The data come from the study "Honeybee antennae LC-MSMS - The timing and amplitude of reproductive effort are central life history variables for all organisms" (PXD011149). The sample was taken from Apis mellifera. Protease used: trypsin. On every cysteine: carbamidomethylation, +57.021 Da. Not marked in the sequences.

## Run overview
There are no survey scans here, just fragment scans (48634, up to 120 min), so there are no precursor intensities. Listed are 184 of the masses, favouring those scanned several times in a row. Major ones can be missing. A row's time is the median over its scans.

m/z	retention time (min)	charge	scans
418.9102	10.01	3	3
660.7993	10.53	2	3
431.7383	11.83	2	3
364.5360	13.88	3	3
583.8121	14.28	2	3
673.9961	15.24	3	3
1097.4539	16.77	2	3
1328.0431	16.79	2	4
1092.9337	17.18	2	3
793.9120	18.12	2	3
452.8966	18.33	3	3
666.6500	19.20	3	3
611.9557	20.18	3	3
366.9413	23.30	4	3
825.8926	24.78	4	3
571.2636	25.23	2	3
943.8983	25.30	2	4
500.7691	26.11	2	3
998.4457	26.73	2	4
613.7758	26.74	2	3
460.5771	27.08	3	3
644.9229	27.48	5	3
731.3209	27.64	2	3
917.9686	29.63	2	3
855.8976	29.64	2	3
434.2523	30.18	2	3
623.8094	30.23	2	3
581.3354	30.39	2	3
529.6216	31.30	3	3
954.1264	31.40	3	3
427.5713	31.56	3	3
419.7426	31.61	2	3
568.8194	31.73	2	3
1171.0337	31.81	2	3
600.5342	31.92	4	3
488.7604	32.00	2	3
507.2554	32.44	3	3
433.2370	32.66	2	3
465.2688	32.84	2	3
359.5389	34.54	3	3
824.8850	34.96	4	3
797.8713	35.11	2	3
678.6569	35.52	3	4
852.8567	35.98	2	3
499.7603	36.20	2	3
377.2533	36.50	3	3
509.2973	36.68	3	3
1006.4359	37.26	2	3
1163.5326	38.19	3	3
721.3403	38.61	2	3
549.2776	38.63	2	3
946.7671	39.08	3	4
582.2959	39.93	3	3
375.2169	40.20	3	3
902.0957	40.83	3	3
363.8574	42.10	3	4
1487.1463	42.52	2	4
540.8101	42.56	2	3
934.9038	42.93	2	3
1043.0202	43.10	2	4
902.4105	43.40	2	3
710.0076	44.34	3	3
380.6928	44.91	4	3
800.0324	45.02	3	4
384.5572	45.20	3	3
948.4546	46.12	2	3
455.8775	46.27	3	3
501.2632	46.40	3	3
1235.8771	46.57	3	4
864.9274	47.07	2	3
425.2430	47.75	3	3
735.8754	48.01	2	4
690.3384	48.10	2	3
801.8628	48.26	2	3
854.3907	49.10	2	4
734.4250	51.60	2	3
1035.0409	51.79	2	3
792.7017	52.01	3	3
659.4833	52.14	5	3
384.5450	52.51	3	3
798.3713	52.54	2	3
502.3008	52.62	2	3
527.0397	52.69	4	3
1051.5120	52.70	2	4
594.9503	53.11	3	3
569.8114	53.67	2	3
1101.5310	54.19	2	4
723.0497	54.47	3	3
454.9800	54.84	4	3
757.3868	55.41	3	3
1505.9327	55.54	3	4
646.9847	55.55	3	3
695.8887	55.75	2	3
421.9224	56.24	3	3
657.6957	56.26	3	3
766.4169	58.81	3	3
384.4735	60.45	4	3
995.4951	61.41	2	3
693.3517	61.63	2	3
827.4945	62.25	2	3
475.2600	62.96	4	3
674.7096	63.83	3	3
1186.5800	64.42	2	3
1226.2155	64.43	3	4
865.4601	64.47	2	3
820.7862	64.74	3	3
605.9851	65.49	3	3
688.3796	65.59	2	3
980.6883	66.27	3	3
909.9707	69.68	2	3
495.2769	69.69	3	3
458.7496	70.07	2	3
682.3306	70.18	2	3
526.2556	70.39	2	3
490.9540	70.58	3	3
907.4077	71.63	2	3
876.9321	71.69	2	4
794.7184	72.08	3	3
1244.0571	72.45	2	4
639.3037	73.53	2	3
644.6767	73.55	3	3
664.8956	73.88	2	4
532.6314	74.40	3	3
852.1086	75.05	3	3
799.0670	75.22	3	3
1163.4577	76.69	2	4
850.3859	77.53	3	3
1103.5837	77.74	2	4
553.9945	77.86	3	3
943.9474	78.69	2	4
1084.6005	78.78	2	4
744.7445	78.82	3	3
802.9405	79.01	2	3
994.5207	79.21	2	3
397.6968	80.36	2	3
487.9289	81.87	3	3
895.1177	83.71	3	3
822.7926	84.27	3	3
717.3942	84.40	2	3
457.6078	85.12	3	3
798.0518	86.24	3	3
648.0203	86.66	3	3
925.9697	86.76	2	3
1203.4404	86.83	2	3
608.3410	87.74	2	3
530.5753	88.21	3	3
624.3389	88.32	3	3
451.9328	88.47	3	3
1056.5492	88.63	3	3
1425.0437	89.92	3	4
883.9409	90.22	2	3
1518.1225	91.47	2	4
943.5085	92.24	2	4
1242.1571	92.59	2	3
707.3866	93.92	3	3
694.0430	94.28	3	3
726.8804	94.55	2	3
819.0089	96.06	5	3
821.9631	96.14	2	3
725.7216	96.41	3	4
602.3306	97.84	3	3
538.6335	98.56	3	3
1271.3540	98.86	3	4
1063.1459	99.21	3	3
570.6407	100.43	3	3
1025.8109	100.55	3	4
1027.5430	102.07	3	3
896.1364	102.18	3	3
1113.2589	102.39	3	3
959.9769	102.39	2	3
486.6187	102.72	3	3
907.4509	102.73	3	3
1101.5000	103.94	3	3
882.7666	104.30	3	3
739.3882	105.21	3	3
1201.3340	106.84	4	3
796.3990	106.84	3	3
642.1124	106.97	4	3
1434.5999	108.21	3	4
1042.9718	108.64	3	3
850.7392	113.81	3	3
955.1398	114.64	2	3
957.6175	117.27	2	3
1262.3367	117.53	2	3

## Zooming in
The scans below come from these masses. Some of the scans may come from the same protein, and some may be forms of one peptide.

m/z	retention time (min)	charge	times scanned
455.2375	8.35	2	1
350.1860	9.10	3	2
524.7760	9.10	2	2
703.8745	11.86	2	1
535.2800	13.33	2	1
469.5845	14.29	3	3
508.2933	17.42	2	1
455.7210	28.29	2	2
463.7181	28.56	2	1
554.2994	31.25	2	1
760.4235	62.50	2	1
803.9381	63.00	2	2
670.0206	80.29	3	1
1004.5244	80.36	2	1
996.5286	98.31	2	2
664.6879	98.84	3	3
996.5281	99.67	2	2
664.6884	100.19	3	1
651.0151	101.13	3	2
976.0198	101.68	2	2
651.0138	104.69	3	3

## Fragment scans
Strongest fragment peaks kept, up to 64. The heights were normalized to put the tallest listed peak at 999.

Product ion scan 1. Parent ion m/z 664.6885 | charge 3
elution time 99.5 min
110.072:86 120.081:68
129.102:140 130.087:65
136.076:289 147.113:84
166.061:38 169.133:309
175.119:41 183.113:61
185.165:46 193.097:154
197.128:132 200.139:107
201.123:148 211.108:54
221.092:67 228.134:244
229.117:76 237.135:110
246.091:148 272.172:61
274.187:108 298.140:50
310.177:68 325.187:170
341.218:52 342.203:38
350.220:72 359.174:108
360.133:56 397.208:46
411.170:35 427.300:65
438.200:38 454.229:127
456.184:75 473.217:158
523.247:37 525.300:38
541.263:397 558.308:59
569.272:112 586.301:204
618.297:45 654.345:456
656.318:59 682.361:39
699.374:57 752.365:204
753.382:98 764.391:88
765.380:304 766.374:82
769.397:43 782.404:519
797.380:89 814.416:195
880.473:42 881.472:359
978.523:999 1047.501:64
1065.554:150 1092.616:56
Fragment annotation: 147.11 is y1 | 310.18 is y2 | 397.21 is y3 | 454.23 is y4 | 541.26 is y5 | 654.35 is y6 | 782.40 is y7 | 881.47 is y8 | 978.52 is y9 | 1065.55 is y10 | 228.13 is b2 | 359.17 is b3 | 473.22 is b4 | 586.30 is b5 | 814.42 is b7 | 129.10 is y1-H2O | 130.09 is y1-NH3 | 523.25 is y5-H2O | 764.39 is y7-H2O | 765.38 is y7-NH3 | 211.11 is b2-NH3 | 569.27 is b5-NH3 | 682.36 is b6-NH3 | 797.38 is b7-NH3 | 200.14 is a2 | 558.31 is a5 | 169.13 is internal-PV-CO | 183.11 is internal-LS-H2O | 197.13 is internal-PV | 201.12 is internal-LS | 229.12 is internal-LD | 246.09 is internal-NM | 325.19 is internal-PVQ | 341.22 is internal-NIL | 342.20 is internal-ILD | 360.13 is internal-NMN | 525.30 is internal-PVQLS | 136.08 is Imm-Y
Candidates:
* LNMNILDLSPVQLSGSYK - 0.99
Protein: Apolipophorins (LOC408961, A0A7M7SQ18)

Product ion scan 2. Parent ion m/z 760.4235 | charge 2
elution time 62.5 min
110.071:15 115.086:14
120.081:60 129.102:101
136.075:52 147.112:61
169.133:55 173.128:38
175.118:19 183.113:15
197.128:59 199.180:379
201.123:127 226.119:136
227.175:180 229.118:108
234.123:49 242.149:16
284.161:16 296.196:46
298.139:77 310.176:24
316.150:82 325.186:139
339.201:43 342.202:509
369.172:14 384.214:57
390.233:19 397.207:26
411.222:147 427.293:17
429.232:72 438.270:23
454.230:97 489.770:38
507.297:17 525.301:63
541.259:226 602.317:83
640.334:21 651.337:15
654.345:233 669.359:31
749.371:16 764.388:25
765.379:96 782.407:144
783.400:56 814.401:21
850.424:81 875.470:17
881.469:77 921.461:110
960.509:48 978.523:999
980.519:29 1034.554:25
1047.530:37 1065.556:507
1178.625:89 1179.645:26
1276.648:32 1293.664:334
Against scan 1, this peptide measures about 472.21 Da lighter. The peaks in common include that scan's y3, y4, y5, y6, y7, y8, y9 and y10. Moved by the same mass: scan 1's b7 to 342.20 (b3 here).
Fragment annotation: 147.11 is y1 | 310.18 is y2 | 397.21 is y3 | 454.23 is y4 | 541.26 is y5 | 654.35 is y6 | 782.41 is y7 | 881.47 is y8 | 978.52 is y9 | 489.77 is y9++ | 1065.56 is y10 | 1293.66 is y12 | 227.18 is b2 | 342.20 is b3 | 129.10 is y1-H2O | 764.39 is y7-H2O | 765.38 is y7-NH3 | 960.51 is y9-H2O | 1276.65 is y12-NH3 | 199.18 is a2 | 169.13 is internal-PV-CO | 173.13 is internal-LS-CO | 183.11 is internal-LS-H2O | 197.13 is internal-PV | 201.12 is internal-LS | 229.12 is internal-LD | 242.15 is internal-QL | 284.16 is internal-SPV | 298.14 is internal-DLS-H2O | 316.15 is internal-DLS | 325.19 is internal-PVQ | 429.23 is internal-LDLS | 438.27 is internal-PVQL | 525.30 is internal-PVQLS | 136.08 is Imm-Y
Candidates:
* ILDLSPVQLSGSYK - 0.99
Protein: Apolipophorins (LOC408961, A0A7M7SQ18)

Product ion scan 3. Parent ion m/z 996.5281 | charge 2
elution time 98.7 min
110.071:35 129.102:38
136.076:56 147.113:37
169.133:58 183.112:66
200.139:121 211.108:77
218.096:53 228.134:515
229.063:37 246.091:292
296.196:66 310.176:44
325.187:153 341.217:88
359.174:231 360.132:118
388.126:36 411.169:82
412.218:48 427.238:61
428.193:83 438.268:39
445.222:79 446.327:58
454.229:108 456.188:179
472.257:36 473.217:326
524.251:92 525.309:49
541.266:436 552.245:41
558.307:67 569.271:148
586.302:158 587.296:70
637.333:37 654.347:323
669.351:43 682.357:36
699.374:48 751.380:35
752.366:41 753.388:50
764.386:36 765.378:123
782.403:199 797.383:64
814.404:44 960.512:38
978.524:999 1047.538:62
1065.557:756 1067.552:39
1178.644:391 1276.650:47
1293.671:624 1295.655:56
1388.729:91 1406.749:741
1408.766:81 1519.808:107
The same neutral mass as scan 1, at another charge. Shared peaks include scan 1's y1, y2, y4, y5, y6, y7, y9 and y10.
Fragment annotation: 147.11 is y1 | 310.18 is y2 | 454.23 is y4 | 541.27 is y5 | 654.35 is y6 | 782.40 is y7 | 978.52 is y9 | 1065.56 is y10 | 1178.64 is y11 | 1293.67 is y12 | 1406.75 is y13 | 228.13 is b2 | 359.17 is b3 | 473.22 is b4 | 586.30 is b5 | 814.40 is b7 | 129.10 is y1-H2O | 764.39 is y7-H2O | 765.38 is y7-NH3 | 960.51 is y9-H2O | 1047.54 is y10-H2O | 1276.65 is y12-NH3 | 1388.73 is y13-H2O | 211.11 is b2-NH3 | 456.19 is b4-NH3 | 569.27 is b5-NH3 | 682.36 is b6-NH3 | 797.38 is b7-NH3 | 200.14 is a2 | 445.22 is a4 | 558.31 is a5 | 218.10 is internal-NM-CO | 246.09 is internal-NM | 325.19 is internal-PVQ | 341.22 is internal-NIL | 360.13 is internal-NMN | 412.22 is internal-SPVQ | 438.27 is internal-PVQL | 472.26 is internal-MNIL | 136.08 is Imm-Y
Candidates:
* LNMNILDLSPVQLSGSYK - 0.99
Protein: Apolipophorins (LOC408961, A0A7M7SQ18)

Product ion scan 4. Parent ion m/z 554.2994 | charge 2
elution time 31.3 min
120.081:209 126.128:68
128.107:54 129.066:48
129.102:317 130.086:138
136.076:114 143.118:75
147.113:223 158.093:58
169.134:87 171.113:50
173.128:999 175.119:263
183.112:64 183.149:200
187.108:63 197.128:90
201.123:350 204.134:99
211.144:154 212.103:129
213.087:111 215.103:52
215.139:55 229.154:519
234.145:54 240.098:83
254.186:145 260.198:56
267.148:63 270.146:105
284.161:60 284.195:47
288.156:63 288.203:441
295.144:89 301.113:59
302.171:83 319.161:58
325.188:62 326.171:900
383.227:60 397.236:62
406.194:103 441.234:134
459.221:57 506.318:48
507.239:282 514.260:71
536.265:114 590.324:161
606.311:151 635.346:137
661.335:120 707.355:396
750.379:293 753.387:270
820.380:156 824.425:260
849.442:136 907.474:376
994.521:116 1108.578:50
Fragment annotation: 147.11 is y1 | 204.13 is y2 | 319.16 is y3 | 406.19 is y4 | 507.24 is y5 | 606.31 is y6 | 707.36 is y7 | 907.47 is y9 | 201.12 is b2 | 288.16 is b3 | 129.10 is y1-H2O | 130.09 is y1-NH3 | 187.11 is y2-NH3 | 295.14 is y6-NH3++ | 183.11 is b2-H2O | 270.15 is b3-H2O | 383.23 is b4-H2O | 173.13 is a2 | 284.16 is internal-SIT-H2O | 302.17 is internal-SIT
Candidates:
* SISITVTSDGK - 0.99
Protein: Apolipophorins (LOC408961, A0A7M7SQ18)

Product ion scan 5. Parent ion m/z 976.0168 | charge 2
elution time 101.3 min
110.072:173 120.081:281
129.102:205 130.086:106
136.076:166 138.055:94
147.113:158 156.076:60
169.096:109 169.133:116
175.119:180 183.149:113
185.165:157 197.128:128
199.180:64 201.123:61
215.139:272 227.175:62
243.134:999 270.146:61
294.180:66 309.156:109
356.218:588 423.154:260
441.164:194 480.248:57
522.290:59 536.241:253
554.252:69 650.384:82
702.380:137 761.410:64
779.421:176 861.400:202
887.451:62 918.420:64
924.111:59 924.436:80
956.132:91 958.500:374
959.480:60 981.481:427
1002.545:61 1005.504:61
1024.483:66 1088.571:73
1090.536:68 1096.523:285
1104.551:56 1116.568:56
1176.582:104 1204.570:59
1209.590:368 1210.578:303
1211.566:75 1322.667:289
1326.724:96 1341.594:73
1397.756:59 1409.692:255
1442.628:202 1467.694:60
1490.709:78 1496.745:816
Fragment annotation: 147.11 is y1 | 294.18 is y2 | 522.29 is y4 | 650.38 is y5 | 779.42 is y6 | 981.48 is y8 | 1096.52 is y9 | 1209.59 is y10 | 1322.67 is y11 | 1409.69 is y12 | 1496.75 is y13 | 243.13 is b2 | 356.22 is b3 | 129.10 is y1-H2O | 130.09 is y1-NH3 | 761.41 is y6-H2O | 215.14 is a2 | 199.18 is internal-LL-CO | 201.12 is internal-SL | 227.18 is internal-LL | 120.08 is Imm-F
Candidates:
* LELVSSLLDSDEKDLFK - 0.99
Protein: Apolipophorins (LOC408961, A0A7M7SQ18)

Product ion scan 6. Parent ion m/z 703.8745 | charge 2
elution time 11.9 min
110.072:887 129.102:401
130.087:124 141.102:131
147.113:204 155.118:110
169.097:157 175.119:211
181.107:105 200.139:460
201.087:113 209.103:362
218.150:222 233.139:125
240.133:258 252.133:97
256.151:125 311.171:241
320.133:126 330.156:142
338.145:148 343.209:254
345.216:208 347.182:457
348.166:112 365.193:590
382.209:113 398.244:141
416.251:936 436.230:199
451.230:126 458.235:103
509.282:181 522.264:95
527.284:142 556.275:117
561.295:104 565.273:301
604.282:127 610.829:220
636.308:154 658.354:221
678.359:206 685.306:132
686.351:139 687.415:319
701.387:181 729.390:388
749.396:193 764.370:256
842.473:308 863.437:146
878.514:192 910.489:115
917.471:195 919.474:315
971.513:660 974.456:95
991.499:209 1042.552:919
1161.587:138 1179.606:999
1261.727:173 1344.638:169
Fragment annotation: 147.11 is y1 | 218.15 is y2 | 416.25 is y4 | 658.35 is y6 | 729.39 is y7 | 842.47 is y8 | 971.51 is y9 | 1042.55 is y10 | 1179.61 is y11 | 365.19 is b3 | 436.23 is b4 | 565.27 is b5 | 678.36 is b6 | 749.40 is b7 | 863.44 is b8 | 991.50 is b9 | 129.10 is y1-H2O | 130.09 is y1-NH3 | 398.24 is y4-H2O | 527.28 is y5-NH3 | 347.18 is b3-H2O | 348.17 is b3-NH3 | 200.14 is a2 | 181.11 is internal-HA-CO | 201.09 is internal-AE | 209.10 is internal-HA | 320.13 is internal-HAE-H2O | 338.15 is internal-HAE | 451.23 is internal-IHAE | 110.07 is Imm-H
Candidates:
* NIHAEIANQPTAK - 0.99
Protein: Apolipophorins (LOC408961, A0A7M7SQ18)

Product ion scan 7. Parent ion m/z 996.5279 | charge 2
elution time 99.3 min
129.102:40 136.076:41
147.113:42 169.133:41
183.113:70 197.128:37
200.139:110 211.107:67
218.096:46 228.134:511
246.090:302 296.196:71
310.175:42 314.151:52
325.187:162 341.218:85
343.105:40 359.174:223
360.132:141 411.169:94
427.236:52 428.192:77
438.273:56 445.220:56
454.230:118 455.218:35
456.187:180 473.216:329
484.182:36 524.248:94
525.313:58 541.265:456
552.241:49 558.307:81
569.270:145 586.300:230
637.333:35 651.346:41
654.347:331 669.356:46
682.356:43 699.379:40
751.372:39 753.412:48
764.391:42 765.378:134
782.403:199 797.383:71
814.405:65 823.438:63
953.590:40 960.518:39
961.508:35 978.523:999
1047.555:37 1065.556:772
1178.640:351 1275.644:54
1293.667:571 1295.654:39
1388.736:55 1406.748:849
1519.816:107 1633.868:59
The same precursor as scan 3. Shared peaks include that scan's y5, y6, y7, y9, y10, y11, y12 and y13.
Fragment annotation: 147.11 is y1 | 310.18 is y2 | 454.23 is y4 | 541.27 is y5 | 654.35 is y6 | 782.40 is y7 | 978.52 is y9 | 1065.56 is y10 | 1178.64 is y11 | 1293.67 is y12 | 1406.75 is y13 | 1633.87 is y15 | 228.13 is b2 | 359.17 is b3 | 473.22 is b4 | 586.30 is b5 | 699.38 is b6 | 814.41 is b7 | 129.10 is y1-H2O | 764.39 is y7-H2O | 765.38 is y7-NH3 | 960.52 is y9-H2O | 1275.64 is y12-H2O | 1388.74 is y13-H2O | 211.11 is b2-NH3 | 456.19 is b4-NH3 | 569.27 is b5-NH3 | 682.36 is b6-NH3 | 797.38 is b7-NH3 | 200.14 is a2 | 445.22 is a4 | 558.31 is a5 | 169.13 is internal-PV-CO | 197.13 is internal-PV | 218.10 is internal-NM-CO | 246.09 is internal-NM | 325.19 is internal-PVQ | 341.22 is internal-NIL | 360.13 is internal-NMN | 438.27 is internal-PVQL | 136.08 is Imm-Y
Candidates:
* LNMNILDLSPVQLSGSYK - 0.99
Protein: Apolipophorins (LOC408961, A0A7M7SQ18)

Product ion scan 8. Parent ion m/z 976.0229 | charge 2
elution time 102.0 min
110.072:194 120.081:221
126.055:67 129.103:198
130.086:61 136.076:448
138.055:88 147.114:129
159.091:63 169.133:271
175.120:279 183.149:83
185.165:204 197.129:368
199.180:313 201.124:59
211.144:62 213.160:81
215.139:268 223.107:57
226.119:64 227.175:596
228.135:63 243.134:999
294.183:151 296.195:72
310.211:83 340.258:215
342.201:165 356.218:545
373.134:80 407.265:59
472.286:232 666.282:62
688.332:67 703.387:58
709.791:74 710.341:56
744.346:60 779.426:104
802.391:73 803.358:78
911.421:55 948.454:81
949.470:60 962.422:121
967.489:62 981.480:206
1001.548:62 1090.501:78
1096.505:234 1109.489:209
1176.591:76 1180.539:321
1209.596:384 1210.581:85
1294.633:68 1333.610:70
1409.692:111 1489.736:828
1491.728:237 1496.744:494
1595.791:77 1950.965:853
Same precursor as scan 5. Recurring here: scan 5's y1, y2, y6, y8, y9, y10, y12 and y13.
Fragment annotation: 147.11 is y1 | 294.18 is y2 | 407.27 is y3 | 779.43 is y6 | 981.48 is y8 | 1096.51 is y9 | 1209.60 is y10 | 1409.69 is y12 | 1496.74 is y13 | 1595.79 is y14 | 243.13 is b2 | 356.22 is b3 | 129.10 is y1-H2O | 130.09 is y1-NH3 | 215.14 is a2 | 967.49 is precursor-NH3++ | 342.20 is internal-ELV | 120.08 is Imm-F
Candidates:
* LELVSSLLDSDEKDLFK - 0.90
Protein: Apolipophorins (LOC408961, A0A7M7SQ18)
Looks chimeric with: LLIVTDPSTDHQPITEASYVNIPVIAFCNTDSPLR [z=4] - 175.12 is y1 | 227.18 is b2 | 340.26 is b3 | 472.29 is y4 | 1180.54 is y10 | 1489.74 is y13

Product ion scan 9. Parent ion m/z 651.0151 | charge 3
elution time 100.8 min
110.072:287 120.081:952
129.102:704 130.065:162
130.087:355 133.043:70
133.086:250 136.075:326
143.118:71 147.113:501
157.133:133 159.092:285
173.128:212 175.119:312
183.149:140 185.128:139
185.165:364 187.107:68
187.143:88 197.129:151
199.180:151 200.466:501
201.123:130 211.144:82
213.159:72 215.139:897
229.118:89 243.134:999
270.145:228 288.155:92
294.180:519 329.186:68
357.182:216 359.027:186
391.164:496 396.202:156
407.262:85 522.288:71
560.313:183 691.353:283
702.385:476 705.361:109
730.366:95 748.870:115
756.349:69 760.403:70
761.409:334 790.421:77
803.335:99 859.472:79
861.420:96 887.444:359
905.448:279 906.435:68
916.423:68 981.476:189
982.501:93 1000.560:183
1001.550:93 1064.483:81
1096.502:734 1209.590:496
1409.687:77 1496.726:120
The same neutral mass as scan 5, at another charge. Shared peaks include scan 5's y1, y2, y4, y8, y9, y10, y12 and y13.
Fragment annotation: 147.11 is y1 | 294.18 is y2 | 407.26 is y3 | 522.29 is y4 | 981.48 is y8 | 1096.50 is y9 | 1209.59 is y10 | 1409.69 is y12 | 705.36 is y12++ | 1496.73 is y13 | 748.87 is y13++ | 243.13 is b2 | 129.10 is y1-H2O | 130.09 is y1-NH3 | 761.41 is y6-H2O | 215.14 is a2 | 173.13 is internal-SL-CO | 185.17 is internal-LV-CO | 187.11 is internal-VS | 201.12 is internal-SL | 213.16 is internal-LV | 229.12 is internal-LD | 270.15 is internal-SSL-H2O | 288.16 is internal-SSL | 120.08 is Imm-F
Candidates:
* LELVSSLLDSDEKDLFK - 0.99
Protein: Apolipophorins (LOC408961, A0A7M7SQ18)

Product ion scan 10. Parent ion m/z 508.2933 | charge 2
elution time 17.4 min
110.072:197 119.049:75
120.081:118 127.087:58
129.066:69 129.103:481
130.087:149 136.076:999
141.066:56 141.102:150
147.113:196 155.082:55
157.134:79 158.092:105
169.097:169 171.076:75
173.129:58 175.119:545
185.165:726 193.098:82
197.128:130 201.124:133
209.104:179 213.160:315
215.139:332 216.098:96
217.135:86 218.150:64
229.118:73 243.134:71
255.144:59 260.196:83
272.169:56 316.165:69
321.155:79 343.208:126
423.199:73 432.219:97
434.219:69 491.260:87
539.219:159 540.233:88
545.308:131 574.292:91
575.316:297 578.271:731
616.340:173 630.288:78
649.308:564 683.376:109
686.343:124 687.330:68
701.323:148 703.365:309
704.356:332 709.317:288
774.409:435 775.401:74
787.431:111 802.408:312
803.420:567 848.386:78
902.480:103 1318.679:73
Fragment annotation: 147.11 is y1 | 260.20 is y2 | 575.32 is y6 | 704.36 is y7 | 803.42 is y8 | 902.48 is y9 | 213.16 is b2 | 129.10 is y1-H2O | 130.09 is y1-NH3 | 686.34 is y7-H2O | 687.33 is y7-NH3 | 185.17 is a2
Candidates:
* IVVEGSGNLK - 0.99
Protein: Apolipophorins (LOC408961, A0A7M7SQ18)

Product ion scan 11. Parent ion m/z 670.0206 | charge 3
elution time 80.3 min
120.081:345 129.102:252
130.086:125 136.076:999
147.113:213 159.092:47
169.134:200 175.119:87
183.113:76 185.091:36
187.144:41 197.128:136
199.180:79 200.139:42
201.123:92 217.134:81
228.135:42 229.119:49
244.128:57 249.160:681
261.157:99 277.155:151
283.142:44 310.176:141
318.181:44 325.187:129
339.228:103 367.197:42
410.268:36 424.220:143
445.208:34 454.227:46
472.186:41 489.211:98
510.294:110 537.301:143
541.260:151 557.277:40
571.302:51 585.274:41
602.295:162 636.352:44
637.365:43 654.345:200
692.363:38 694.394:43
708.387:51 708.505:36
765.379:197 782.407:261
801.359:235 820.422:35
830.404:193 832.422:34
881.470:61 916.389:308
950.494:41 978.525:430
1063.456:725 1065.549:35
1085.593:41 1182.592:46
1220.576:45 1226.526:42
Compared with scan 1, the neutral mass is about 16.00 Da heavier. Shared peaks include that scan's y2, y4, y5, y6, y7, y8, y9 and y10. Shifted by that mass: scan 1's b4 to 489.21, b5 to 602.30, b7 to 830.40.
Fragment annotation: 147.11 is y1 | 310.18 is y2 | 454.23 is y4 | 541.26 is y5 | 654.35 is y6 | 782.41 is y7 | 881.47 is y8 | 978.53 is y9 | 1065.55 is y10 | 228.14 is b2 | 489.21 is b4 | 602.30 is b5 | 830.40 is b7 | 129.10 is y1-H2O | 130.09 is y1-NH3 | 765.38 is y7-NH3 | 472.19 is b4-NH3 | 585.27 is b5-NH3 | 200.14 is a2 | 325.19 is internal-PVQ | 136.08 is Imm-Y
Candidates:
* LNM(ox)NILDLSPVQLSGSYK - 0.99
Protein: Apolipophorins (LOC408961, A0A7M7SQ18)
Looks chimeric with: LYFDMCSLYK [z=2] - 277.16 is b2 | 424.22 is b3 | 510.29 is y4 | 801.36 is y6 | 916.39 is y7 | 1063.46 is y8 | 1226.53 is y9

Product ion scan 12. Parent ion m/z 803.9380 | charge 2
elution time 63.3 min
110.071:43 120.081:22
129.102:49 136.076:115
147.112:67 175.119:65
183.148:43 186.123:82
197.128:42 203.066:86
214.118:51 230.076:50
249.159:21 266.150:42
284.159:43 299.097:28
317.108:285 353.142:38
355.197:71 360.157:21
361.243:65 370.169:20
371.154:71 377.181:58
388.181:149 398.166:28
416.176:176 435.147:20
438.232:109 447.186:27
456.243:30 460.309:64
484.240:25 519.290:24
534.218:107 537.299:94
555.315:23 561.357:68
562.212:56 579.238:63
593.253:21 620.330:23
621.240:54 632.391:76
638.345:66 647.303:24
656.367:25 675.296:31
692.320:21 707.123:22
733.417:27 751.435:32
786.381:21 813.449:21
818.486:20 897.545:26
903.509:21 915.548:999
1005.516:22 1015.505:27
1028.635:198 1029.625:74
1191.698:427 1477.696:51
Fragment annotation: 147.11 is y1 | 361.24 is y3 | 460.31 is y4 | 561.36 is y5 | 632.39 is y6 | 818.49 is y8 | 915.55 is y9 | 1028.64 is y10 | 1191.70 is y11 | 203.07 is b2 | 317.11 is b3 | 416.18 is b4 | 579.24 is b5 | 692.32 is b6 | 129.10 is y1-H2O | 897.55 is y9-H2O | 299.10 is b3-H2O | 398.17 is b4-H2O | 562.21 is b5-NH3 | 675.30 is b6-NH3 | 388.18 is a4 | 186.12 is internal-NV-CO | 214.12 is internal-NV | 230.08 is internal-DN | 266.15 is internal-PSV-H2O | 284.16 is internal-PSV | 355.20 is internal-PSVA | 377.18 is internal-NVY | 456.24 is internal-PSVAT | 555.32 is internal-PSVATV | 136.08 is Imm-Y
Candidates:
* SDNVYLPSVATVTLK - 0.99
Protein: Apolipophorins (LOC408961, A0A7M7SQ18)

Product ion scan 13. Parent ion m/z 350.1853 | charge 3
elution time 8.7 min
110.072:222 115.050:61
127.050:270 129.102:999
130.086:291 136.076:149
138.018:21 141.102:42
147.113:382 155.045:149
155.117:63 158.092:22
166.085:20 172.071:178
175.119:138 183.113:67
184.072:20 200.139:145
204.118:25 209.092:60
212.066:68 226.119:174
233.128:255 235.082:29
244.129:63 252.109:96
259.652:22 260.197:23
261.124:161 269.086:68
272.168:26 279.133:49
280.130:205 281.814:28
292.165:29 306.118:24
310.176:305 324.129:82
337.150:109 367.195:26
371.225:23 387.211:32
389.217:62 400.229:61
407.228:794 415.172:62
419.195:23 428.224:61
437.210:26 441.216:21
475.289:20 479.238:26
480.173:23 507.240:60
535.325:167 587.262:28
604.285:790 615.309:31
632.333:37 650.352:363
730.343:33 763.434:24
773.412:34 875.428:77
Fragment annotation: 147.11 is y1 | 310.18 is y2 | 407.23 is y3 | 204.12 is y3++ | 535.33 is y4 | 650.35 is y5 | 763.43 is y6 | 172.07 is b2 | 129.10 is y1-H2O | 130.09 is y1-NH3 | 292.17 is y2-H2O | 389.22 is y3-H2O | 259.65 is y4-NH3++ | 155.05 is b2-NH3 | 269.09 is b3-NH3 | 136.08 is Imm-Y
Candidates:
* GNNIDKPYK - 0.99
Protein: Apolipophorins (LOC408961, A0A7M7SQ18)

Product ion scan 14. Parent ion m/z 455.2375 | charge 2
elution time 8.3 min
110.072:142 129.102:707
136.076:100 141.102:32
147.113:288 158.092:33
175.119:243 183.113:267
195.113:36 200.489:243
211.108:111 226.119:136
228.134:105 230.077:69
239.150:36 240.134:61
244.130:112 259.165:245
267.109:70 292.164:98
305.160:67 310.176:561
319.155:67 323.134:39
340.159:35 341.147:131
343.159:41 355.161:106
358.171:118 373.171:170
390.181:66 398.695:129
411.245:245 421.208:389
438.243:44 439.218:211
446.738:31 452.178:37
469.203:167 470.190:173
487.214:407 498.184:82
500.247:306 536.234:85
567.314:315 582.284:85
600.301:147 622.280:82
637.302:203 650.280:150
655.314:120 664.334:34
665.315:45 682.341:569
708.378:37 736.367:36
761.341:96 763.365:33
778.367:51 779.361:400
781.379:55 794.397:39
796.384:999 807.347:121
Fragment annotation: 147.11 is y1 | 310.18 is y2 | 439.22 is y3 | 567.31 is y4 | 682.34 is y5 | 796.38 is y6 | 398.70 is y6++ | 228.13 is b2 | 343.16 is b3 | 600.30 is b5 | 763.37 is b6 | 129.10 is y1-H2O | 292.16 is y2-H2O | 421.21 is y3-H2O | 664.33 is y5-H2O | 665.32 is y5-NH3 | 778.37 is y6-H2O | 779.36 is y6-NH3 | 390.18 is y6-NH3++ | 211.11 is b2-NH3 | 582.28 is b5-H2O | 230.08 is internal-ND | 244.13 is internal-DK | 355.16 is internal-DKE-H2O | 358.17 is internal-NDK | 373.17 is internal-DKE | 487.21 is internal-NDKE | 536.23 is internal-DKEY | 136.08 is Imm-Y
Candidates:
* LNDKEYK - 0.99
Protein: Apolipophorins (LOC408961, A0A7M7SQ18)

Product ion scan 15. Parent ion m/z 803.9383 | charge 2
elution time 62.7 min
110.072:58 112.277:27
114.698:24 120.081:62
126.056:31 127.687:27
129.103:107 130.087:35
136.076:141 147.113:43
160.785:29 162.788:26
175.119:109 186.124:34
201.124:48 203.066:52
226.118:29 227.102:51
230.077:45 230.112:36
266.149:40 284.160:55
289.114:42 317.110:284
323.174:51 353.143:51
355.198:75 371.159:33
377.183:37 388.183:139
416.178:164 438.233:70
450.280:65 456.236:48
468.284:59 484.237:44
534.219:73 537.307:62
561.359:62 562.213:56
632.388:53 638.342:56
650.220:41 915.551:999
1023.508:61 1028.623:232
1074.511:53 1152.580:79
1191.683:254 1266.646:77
The same precursor as scan 12. Shared peaks include that scan's b3, b4, y1, y5, y6, y9, y10 and y11.
Fragment annotation: 147.11 is y1 | 561.36 is y5 | 632.39 is y6 | 915.55 is y9 | 1028.62 is y10 | 1191.68 is y11 | 203.07 is b2 | 317.11 is b3 | 416.18 is b4 | 129.10 is y1-H2O | 130.09 is y1-NH3 | 562.21 is b5-NH3 | 289.11 is a3 | 388.18 is a4 | 201.12 is internal-TV | 230.08 is internal-DN | 266.15 is internal-PSV-H2O | 284.16 is internal-PSV | 355.20 is internal-PSVA | 377.18 is internal-NVY | 136.08 is Imm-Y
Candidates:
* SDNVYLPSVATVTLK - 0.99
Protein: Apolipophorins (LOC408961, A0A7M7SQ18)

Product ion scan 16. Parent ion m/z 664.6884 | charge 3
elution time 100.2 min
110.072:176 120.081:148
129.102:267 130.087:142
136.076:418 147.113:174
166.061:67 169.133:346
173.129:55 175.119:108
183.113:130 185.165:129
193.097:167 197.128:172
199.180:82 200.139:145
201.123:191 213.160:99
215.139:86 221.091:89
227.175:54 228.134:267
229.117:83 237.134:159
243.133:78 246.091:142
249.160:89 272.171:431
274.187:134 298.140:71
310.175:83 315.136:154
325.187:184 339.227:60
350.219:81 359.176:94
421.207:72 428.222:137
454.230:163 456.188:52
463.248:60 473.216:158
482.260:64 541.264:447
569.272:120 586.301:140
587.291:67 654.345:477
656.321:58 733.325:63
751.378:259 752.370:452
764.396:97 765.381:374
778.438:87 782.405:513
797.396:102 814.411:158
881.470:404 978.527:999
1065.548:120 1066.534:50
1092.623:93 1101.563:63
Same precursor as scan 1. Recurring here: that scan's y2, y4, y5, y6, y7, y8, y9 and y10.
Fragment annotation: 147.11 is y1 | 310.18 is y2 | 454.23 is y4 | 541.26 is y5 | 654.35 is y6 | 782.41 is y7 | 881.47 is y8 | 978.53 is y9 | 1065.55 is y10 | 228.13 is b2 | 359.18 is b3 | 473.22 is b4 | 586.30 is b5 | 814.41 is b7 | 129.10 is y1-H2O | 130.09 is y1-NH3 | 764.40 is y7-H2O | 765.38 is y7-NH3 | 456.19 is b4-NH3 | 569.27 is b5-NH3 | 200.14 is a2 | 169.13 is internal-PV-CO | 173.13 is internal-LS-CO | 183.11 is internal-LS-H2O | 197.13 is internal-PV | 199.18 is internal-IL-CO | 201.12 is internal-LS | 227.18 is internal-IL | 229.12 is internal-LD | 246.09 is internal-NM | 325.19 is internal-PVQ | 136.08 is Imm-Y
Candidates:
* LNMNILDLSPVQLSGSYK - 0.99
Protein: Apolipophorins (LOC408961, A0A7M7SQ18)

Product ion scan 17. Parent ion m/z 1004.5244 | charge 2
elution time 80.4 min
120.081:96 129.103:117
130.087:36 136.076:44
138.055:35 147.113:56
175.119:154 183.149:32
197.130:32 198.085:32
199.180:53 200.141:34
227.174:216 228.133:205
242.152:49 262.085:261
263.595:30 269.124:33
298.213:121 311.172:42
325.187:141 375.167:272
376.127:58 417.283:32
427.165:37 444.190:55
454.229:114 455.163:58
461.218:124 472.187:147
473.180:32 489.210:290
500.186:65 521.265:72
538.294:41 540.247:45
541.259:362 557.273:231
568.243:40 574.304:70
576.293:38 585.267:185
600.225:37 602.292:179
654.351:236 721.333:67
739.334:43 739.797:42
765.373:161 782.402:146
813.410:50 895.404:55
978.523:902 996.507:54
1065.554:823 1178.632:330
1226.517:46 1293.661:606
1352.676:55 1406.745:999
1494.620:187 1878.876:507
Same neutral mass as scan 11, at another charge and at about the same time. Recurring here: that scan's b5, y1, y4, y5, y6, y7, y9 and y10.
Fragment annotation: 147.11 is y1 | 454.23 is y4 | 541.26 is y5 | 654.35 is y6 | 782.40 is y7 | 978.52 is y9 | 1065.55 is y10 | 1178.63 is y11 | 1293.66 is y12 | 1406.75 is y13 | 228.13 is b2 | 375.17 is b3 | 489.21 is b4 | 602.29 is b5 | 129.10 is y1-H2O | 130.09 is y1-NH3 | 765.37 is y7-NH3 | 311.17 is b3-CH4SO | 472.19 is b4-NH3 | 538.29 is b5-CH4SO | 585.27 is b5-NH3 | 200.14 is a2 | 461.22 is a4 | 197.13 is internal-PV | 199.18 is internal-IL-CO | 227.17 is internal-IL | 262.09 is internal-NM(ox) | 325.19 is internal-PVQ | 376.13 is internal-NM(ox)N | 136.08 is Imm-Y
Candidates:
* LNM(ox)NILDLSPVQLSGSYK - 0.99
Protein: Apolipophorins (LOC408961, A0A7M7SQ18)

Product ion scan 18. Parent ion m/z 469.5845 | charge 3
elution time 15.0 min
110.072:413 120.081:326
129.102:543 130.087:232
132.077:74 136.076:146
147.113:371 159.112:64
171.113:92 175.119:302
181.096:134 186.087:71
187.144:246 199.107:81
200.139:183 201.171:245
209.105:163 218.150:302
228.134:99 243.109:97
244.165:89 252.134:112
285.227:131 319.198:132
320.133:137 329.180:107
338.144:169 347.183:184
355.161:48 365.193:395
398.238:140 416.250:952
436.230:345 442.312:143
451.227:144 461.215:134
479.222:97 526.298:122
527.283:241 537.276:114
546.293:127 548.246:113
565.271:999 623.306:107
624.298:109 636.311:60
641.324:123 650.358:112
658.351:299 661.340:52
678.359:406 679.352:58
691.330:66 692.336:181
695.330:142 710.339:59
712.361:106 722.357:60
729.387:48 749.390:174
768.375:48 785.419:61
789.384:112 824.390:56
Same neutral mass as scan 6, at another charge, but 3 min later. The peaks in common include that scan's b5, b6, b7, y1, y2, y4, y6 and y7.
Fragment annotation: 147.11 is y1 | 218.15 is y2 | 319.20 is y3 | 416.25 is y4 | 658.35 is y6 | 729.39 is y7 | 228.13 is b2 | 365.19 is b3 | 436.23 is b4 | 565.27 is b5 | 678.36 is b6 | 749.39 is b7 | 129.10 is y1-H2O | 130.09 is y1-NH3 | 398.24 is y4-H2O | 526.30 is y5-H2O | 527.28 is y5-NH3 | 641.32 is y6-NH3 | 712.36 is y7-NH3 | 347.18 is b3-H2O | 548.25 is b5-NH3 | 200.14 is a2 | 537.28 is a5 | 650.36 is a6 | 171.11 is internal-PT-CO | 181.10 is internal-PT-H2O | 186.09 is internal-AN | 199.11 is internal-PT | 209.11 is internal-HA | 243.11 is internal-NQ | 320.13 is internal-HAE-H2O | 338.14 is internal-HAE | 451.23 is internal-IHAE | 110.07 is Imm-H
Candidates:
* NIHAEIANQPTAK - 0.99
Protein: Apolipophorins (LOC408961, A0A7M7SQ18)

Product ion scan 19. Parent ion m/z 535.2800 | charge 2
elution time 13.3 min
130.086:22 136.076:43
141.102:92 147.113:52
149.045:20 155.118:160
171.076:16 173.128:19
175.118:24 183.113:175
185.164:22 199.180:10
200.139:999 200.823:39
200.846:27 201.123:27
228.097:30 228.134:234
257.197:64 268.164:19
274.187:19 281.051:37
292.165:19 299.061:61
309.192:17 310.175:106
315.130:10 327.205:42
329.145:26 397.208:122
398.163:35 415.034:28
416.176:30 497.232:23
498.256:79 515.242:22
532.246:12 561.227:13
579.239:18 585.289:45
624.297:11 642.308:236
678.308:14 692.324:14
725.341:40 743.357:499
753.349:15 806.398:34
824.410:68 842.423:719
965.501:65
Fragment annotation: 147.11 is y1 | 310.18 is y2 | 397.21 is y3 | 498.26 is y4 | 585.29 is y5 | 642.31 is y6 | 743.36 is y7 | 842.42 is y8 | 228.13 is b2 | 327.21 is b3 | 130.09 is y1-NH3 | 292.17 is y2-H2O | 624.30 is y6-H2O | 725.34 is y7-H2O | 824.41 is y8-H2O | 309.19 is b3-H2O | 200.14 is a2 | 173.13 is internal-VT-CO | 183.11 is internal-VT-H2O | 201.12 is internal-VT | 136.08 is Imm-Y
Candidates:
* NIVTGSTSYK - 0.99
Protein: Apolipophorins (LOC408961, A0A7M7SQ18)

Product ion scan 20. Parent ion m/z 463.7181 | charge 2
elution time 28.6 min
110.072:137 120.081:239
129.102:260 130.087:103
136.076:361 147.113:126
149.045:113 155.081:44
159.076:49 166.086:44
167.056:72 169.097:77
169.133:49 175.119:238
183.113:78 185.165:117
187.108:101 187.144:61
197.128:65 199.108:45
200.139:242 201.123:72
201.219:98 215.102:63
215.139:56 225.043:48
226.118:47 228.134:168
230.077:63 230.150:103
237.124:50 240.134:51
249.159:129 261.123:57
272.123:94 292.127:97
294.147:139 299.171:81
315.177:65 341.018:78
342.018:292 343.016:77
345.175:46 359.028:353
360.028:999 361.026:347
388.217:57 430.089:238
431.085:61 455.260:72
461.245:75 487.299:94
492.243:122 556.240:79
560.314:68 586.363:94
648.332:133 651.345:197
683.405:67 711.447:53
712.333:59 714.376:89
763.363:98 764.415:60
Fragment annotation: 147.11 is y1 | 294.15 is y2 | 556.24 is y4 | 712.33 is y6 | 215.10 is b2 | 272.12 is b3 | 129.10 is y1-H2O | 130.09 is y1-NH3 | 230.15 is y2-CH4SO | 345.18 is y3-CH4SO | 492.24 is y4-CH4SO | 648.33 is y6-CH4SO | 763.36 is y7-CH4SO | 187.11 is a2 | 120.08 is Imm-F
Candidates:
* VDGVFDM(ox)K - 0.90
Protein: Apolipophorins (LOC408961, A0A7M7SQ18)

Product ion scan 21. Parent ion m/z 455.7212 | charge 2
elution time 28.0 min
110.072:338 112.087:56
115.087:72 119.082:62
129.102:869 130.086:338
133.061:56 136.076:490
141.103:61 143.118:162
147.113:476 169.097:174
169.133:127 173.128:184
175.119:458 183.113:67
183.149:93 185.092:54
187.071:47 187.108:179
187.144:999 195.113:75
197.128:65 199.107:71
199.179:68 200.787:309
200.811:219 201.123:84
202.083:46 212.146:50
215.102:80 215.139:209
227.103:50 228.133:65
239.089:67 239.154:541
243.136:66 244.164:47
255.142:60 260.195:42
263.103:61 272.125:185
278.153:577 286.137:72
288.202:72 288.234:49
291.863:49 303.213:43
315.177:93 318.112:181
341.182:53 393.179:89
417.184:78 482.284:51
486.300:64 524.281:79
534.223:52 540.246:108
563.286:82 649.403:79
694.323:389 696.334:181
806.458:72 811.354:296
Against scan 20, this peptide measures about 15.99 Da lighter. Recurring here: scan 20's b2, b3 and y1. Moved by the same mass: scan 20's y2 to 278.15, y4 to 540.25, y6 to 696.33.
Fragment annotation: 147.11 is y1 | 278.15 is y2 | 393.18 is y3 | 540.25 is y4 | 696.33 is y6 | 811.35 is y7 | 215.10 is b2 | 272.13 is b3 | 129.10 is y1-H2O | 130.09 is y1-NH3 | 187.11 is a2
Candidates:
* VDGVFDMK - 0.99
Protein: Apolipophorins (LOC408961, A0A7M7SQ18)

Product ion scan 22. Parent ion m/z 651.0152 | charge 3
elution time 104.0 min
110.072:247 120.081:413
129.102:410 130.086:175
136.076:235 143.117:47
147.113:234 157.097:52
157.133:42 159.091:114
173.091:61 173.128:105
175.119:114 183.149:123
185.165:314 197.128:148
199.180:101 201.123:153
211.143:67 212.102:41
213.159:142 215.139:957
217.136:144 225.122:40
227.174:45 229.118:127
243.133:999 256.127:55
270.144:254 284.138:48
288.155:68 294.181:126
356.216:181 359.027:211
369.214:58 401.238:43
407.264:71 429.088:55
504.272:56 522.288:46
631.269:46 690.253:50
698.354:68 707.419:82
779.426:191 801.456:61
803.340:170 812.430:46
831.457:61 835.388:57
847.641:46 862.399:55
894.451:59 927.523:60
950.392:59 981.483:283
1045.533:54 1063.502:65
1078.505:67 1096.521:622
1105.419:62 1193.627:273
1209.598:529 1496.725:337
The same precursor as scan 9, but 3 min later. Shared peaks include that scan's y1, y2, y3, y4, y8, y9, y10 and y13.
Fragment annotation: 147.11 is y1 | 294.18 is y2 | 407.26 is y3 | 522.29 is y4 | 779.43 is y6 | 894.45 is y7 | 981.48 is y8 | 1096.52 is y9 | 1209.60 is y10 | 1496.73 is y13 | 243.13 is b2 | 356.22 is b3 | 129.10 is y1-H2O | 130.09 is y1-NH3 | 1078.51 is y9-H2O | 225.12 is b2-H2O | 215.14 is a2 | 173.13 is internal-SL-CO | 185.17 is internal-LV-CO | 199.18 is internal-LL-CO | 201.12 is internal-SL | 213.16 is internal-LV | 227.17 is internal-LL | 229.12 is internal-LD | 270.14 is internal-SSL-H2O | 288.16 is internal-SSL | 401.24 is internal-SSLL | 120.08 is Imm-F
Candidates:
* LELVSSLLDSDEKDLFK - 0.99
Protein: Apolipophorins (LOC408961, A0A7M7SQ18)

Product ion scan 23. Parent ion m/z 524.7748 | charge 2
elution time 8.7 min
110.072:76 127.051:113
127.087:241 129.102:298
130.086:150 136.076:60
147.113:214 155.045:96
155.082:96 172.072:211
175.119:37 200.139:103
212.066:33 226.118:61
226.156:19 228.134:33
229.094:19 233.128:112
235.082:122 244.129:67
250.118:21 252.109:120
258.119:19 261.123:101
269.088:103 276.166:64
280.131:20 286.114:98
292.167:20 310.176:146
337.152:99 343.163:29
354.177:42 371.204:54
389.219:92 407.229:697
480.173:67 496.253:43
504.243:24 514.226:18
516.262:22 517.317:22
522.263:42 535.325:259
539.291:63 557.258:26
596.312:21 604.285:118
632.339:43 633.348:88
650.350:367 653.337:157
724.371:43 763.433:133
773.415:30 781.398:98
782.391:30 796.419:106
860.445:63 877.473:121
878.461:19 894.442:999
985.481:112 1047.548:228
Same neutral mass as scan 13, in a different charge state and at about the same time. Shared peaks include that scan's b2, y1, y2, y3, y4, y5 and y6.
Fragment annotation: 147.11 is y1 | 310.18 is y2 | 407.23 is y3 | 535.33 is y4 | 650.35 is y5 | 763.43 is y6 | 877.47 is y7 | 172.07 is b2 | 286.11 is b3 | 514.23 is b5 | 129.10 is y1-H2O | 130.09 is y1-NH3 | 292.17 is y2-H2O | 389.22 is y3-H2O | 517.32 is y4-H2O | 632.34 is y5-H2O | 860.45 is y7-NH3 | 155.05 is b2-NH3 | 269.09 is b3-NH3 | 258.12 is a3 | 516.26 is precursor-NH3++ | 343.16 is internal-NID | 504.24 is internal-DKPY | 136.08 is Imm-Y
Candidates:
* GNNIDKPYK - 0.99
Protein: Apolipophorins (LOC408961, A0A7M7SQ18)

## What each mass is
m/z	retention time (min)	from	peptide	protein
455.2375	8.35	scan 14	LNDKEYK	Apolipophorins (A0A7M7SQ18)
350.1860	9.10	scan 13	GNNIDKPYK	Apolipophorins (A0A7M7SQ18)
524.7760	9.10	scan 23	GNNIDKPYK	Apolipophorins (A0A7M7SQ18)
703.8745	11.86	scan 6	NIHAEIANQPTAK	Apolipophorins (A0A7M7SQ18)
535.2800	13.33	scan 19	NIVTGSTSYK	Apolipophorins (A0A7M7SQ18)
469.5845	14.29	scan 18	NIHAEIANQPTAK	Apolipophorins (A0A7M7SQ18)
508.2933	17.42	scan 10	IVVEGSGNLK	Apolipophorins (A0A7M7SQ18)
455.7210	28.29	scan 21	VDGVFDMK	Apolipophorins (A0A7M7SQ18)
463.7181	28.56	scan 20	VDGVFDM(ox)K	Apolipophorins (A0A7M7SQ18)
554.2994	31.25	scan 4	SISITVTSDGK	Apolipophorins (A0A7M7SQ18)
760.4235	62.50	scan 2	ILDLSPVQLSGSYK	Apolipophorins (A0A7M7SQ18)
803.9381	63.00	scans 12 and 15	SDNVYLPSVATVTLK	Apolipophorins (A0A7M7SQ18)
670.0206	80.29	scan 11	LNM(ox)NILDLSPVQLSGSYK	Apolipophorins (A0A7M7SQ18)
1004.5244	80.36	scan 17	LNM(ox)NILDLSPVQLSGSYK	Apolipophorins (A0A7M7SQ18)
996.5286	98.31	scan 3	LNMNILDLSPVQLSGSYK	Apolipophorins (A0A7M7SQ18)
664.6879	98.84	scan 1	LNMNILDLSPVQLSGSYK	Apolipophorins (A0A7M7SQ18)
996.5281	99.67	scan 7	LNMNILDLSPVQLSGSYK	Apolipophorins (A0A7M7SQ18)
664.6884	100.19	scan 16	LNMNILDLSPVQLSGSYK	Apolipophorins (A0A7M7SQ18)
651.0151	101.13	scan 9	LELVSSLLDSDEKDLFK	Apolipophorins (A0A7M7SQ18)
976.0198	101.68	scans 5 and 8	LELVSSLLDSDEKDLFK	Apolipophorins (A0A7M7SQ18)
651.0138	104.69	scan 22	LELVSSLLDSDEKDLFK	Apolipophorins (A0A7M7SQ18)

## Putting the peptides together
- Scans 1, 2, 3, 4, 5, 6, 7, 8, 9, 10, 11, 12, 13, 14, 15, 16, 17, 18, 19, 20, 21, 22 and 23: 11 peptides of Apolipophorins (LOC408961, A0A7M7SQ18). These scans cover residues 1683-1699, 1710-1726, 1766-1783, 1810-1824, 1900-1906, 1947-1959, 1963-1983 and 1991-2000 of its 3382 residues.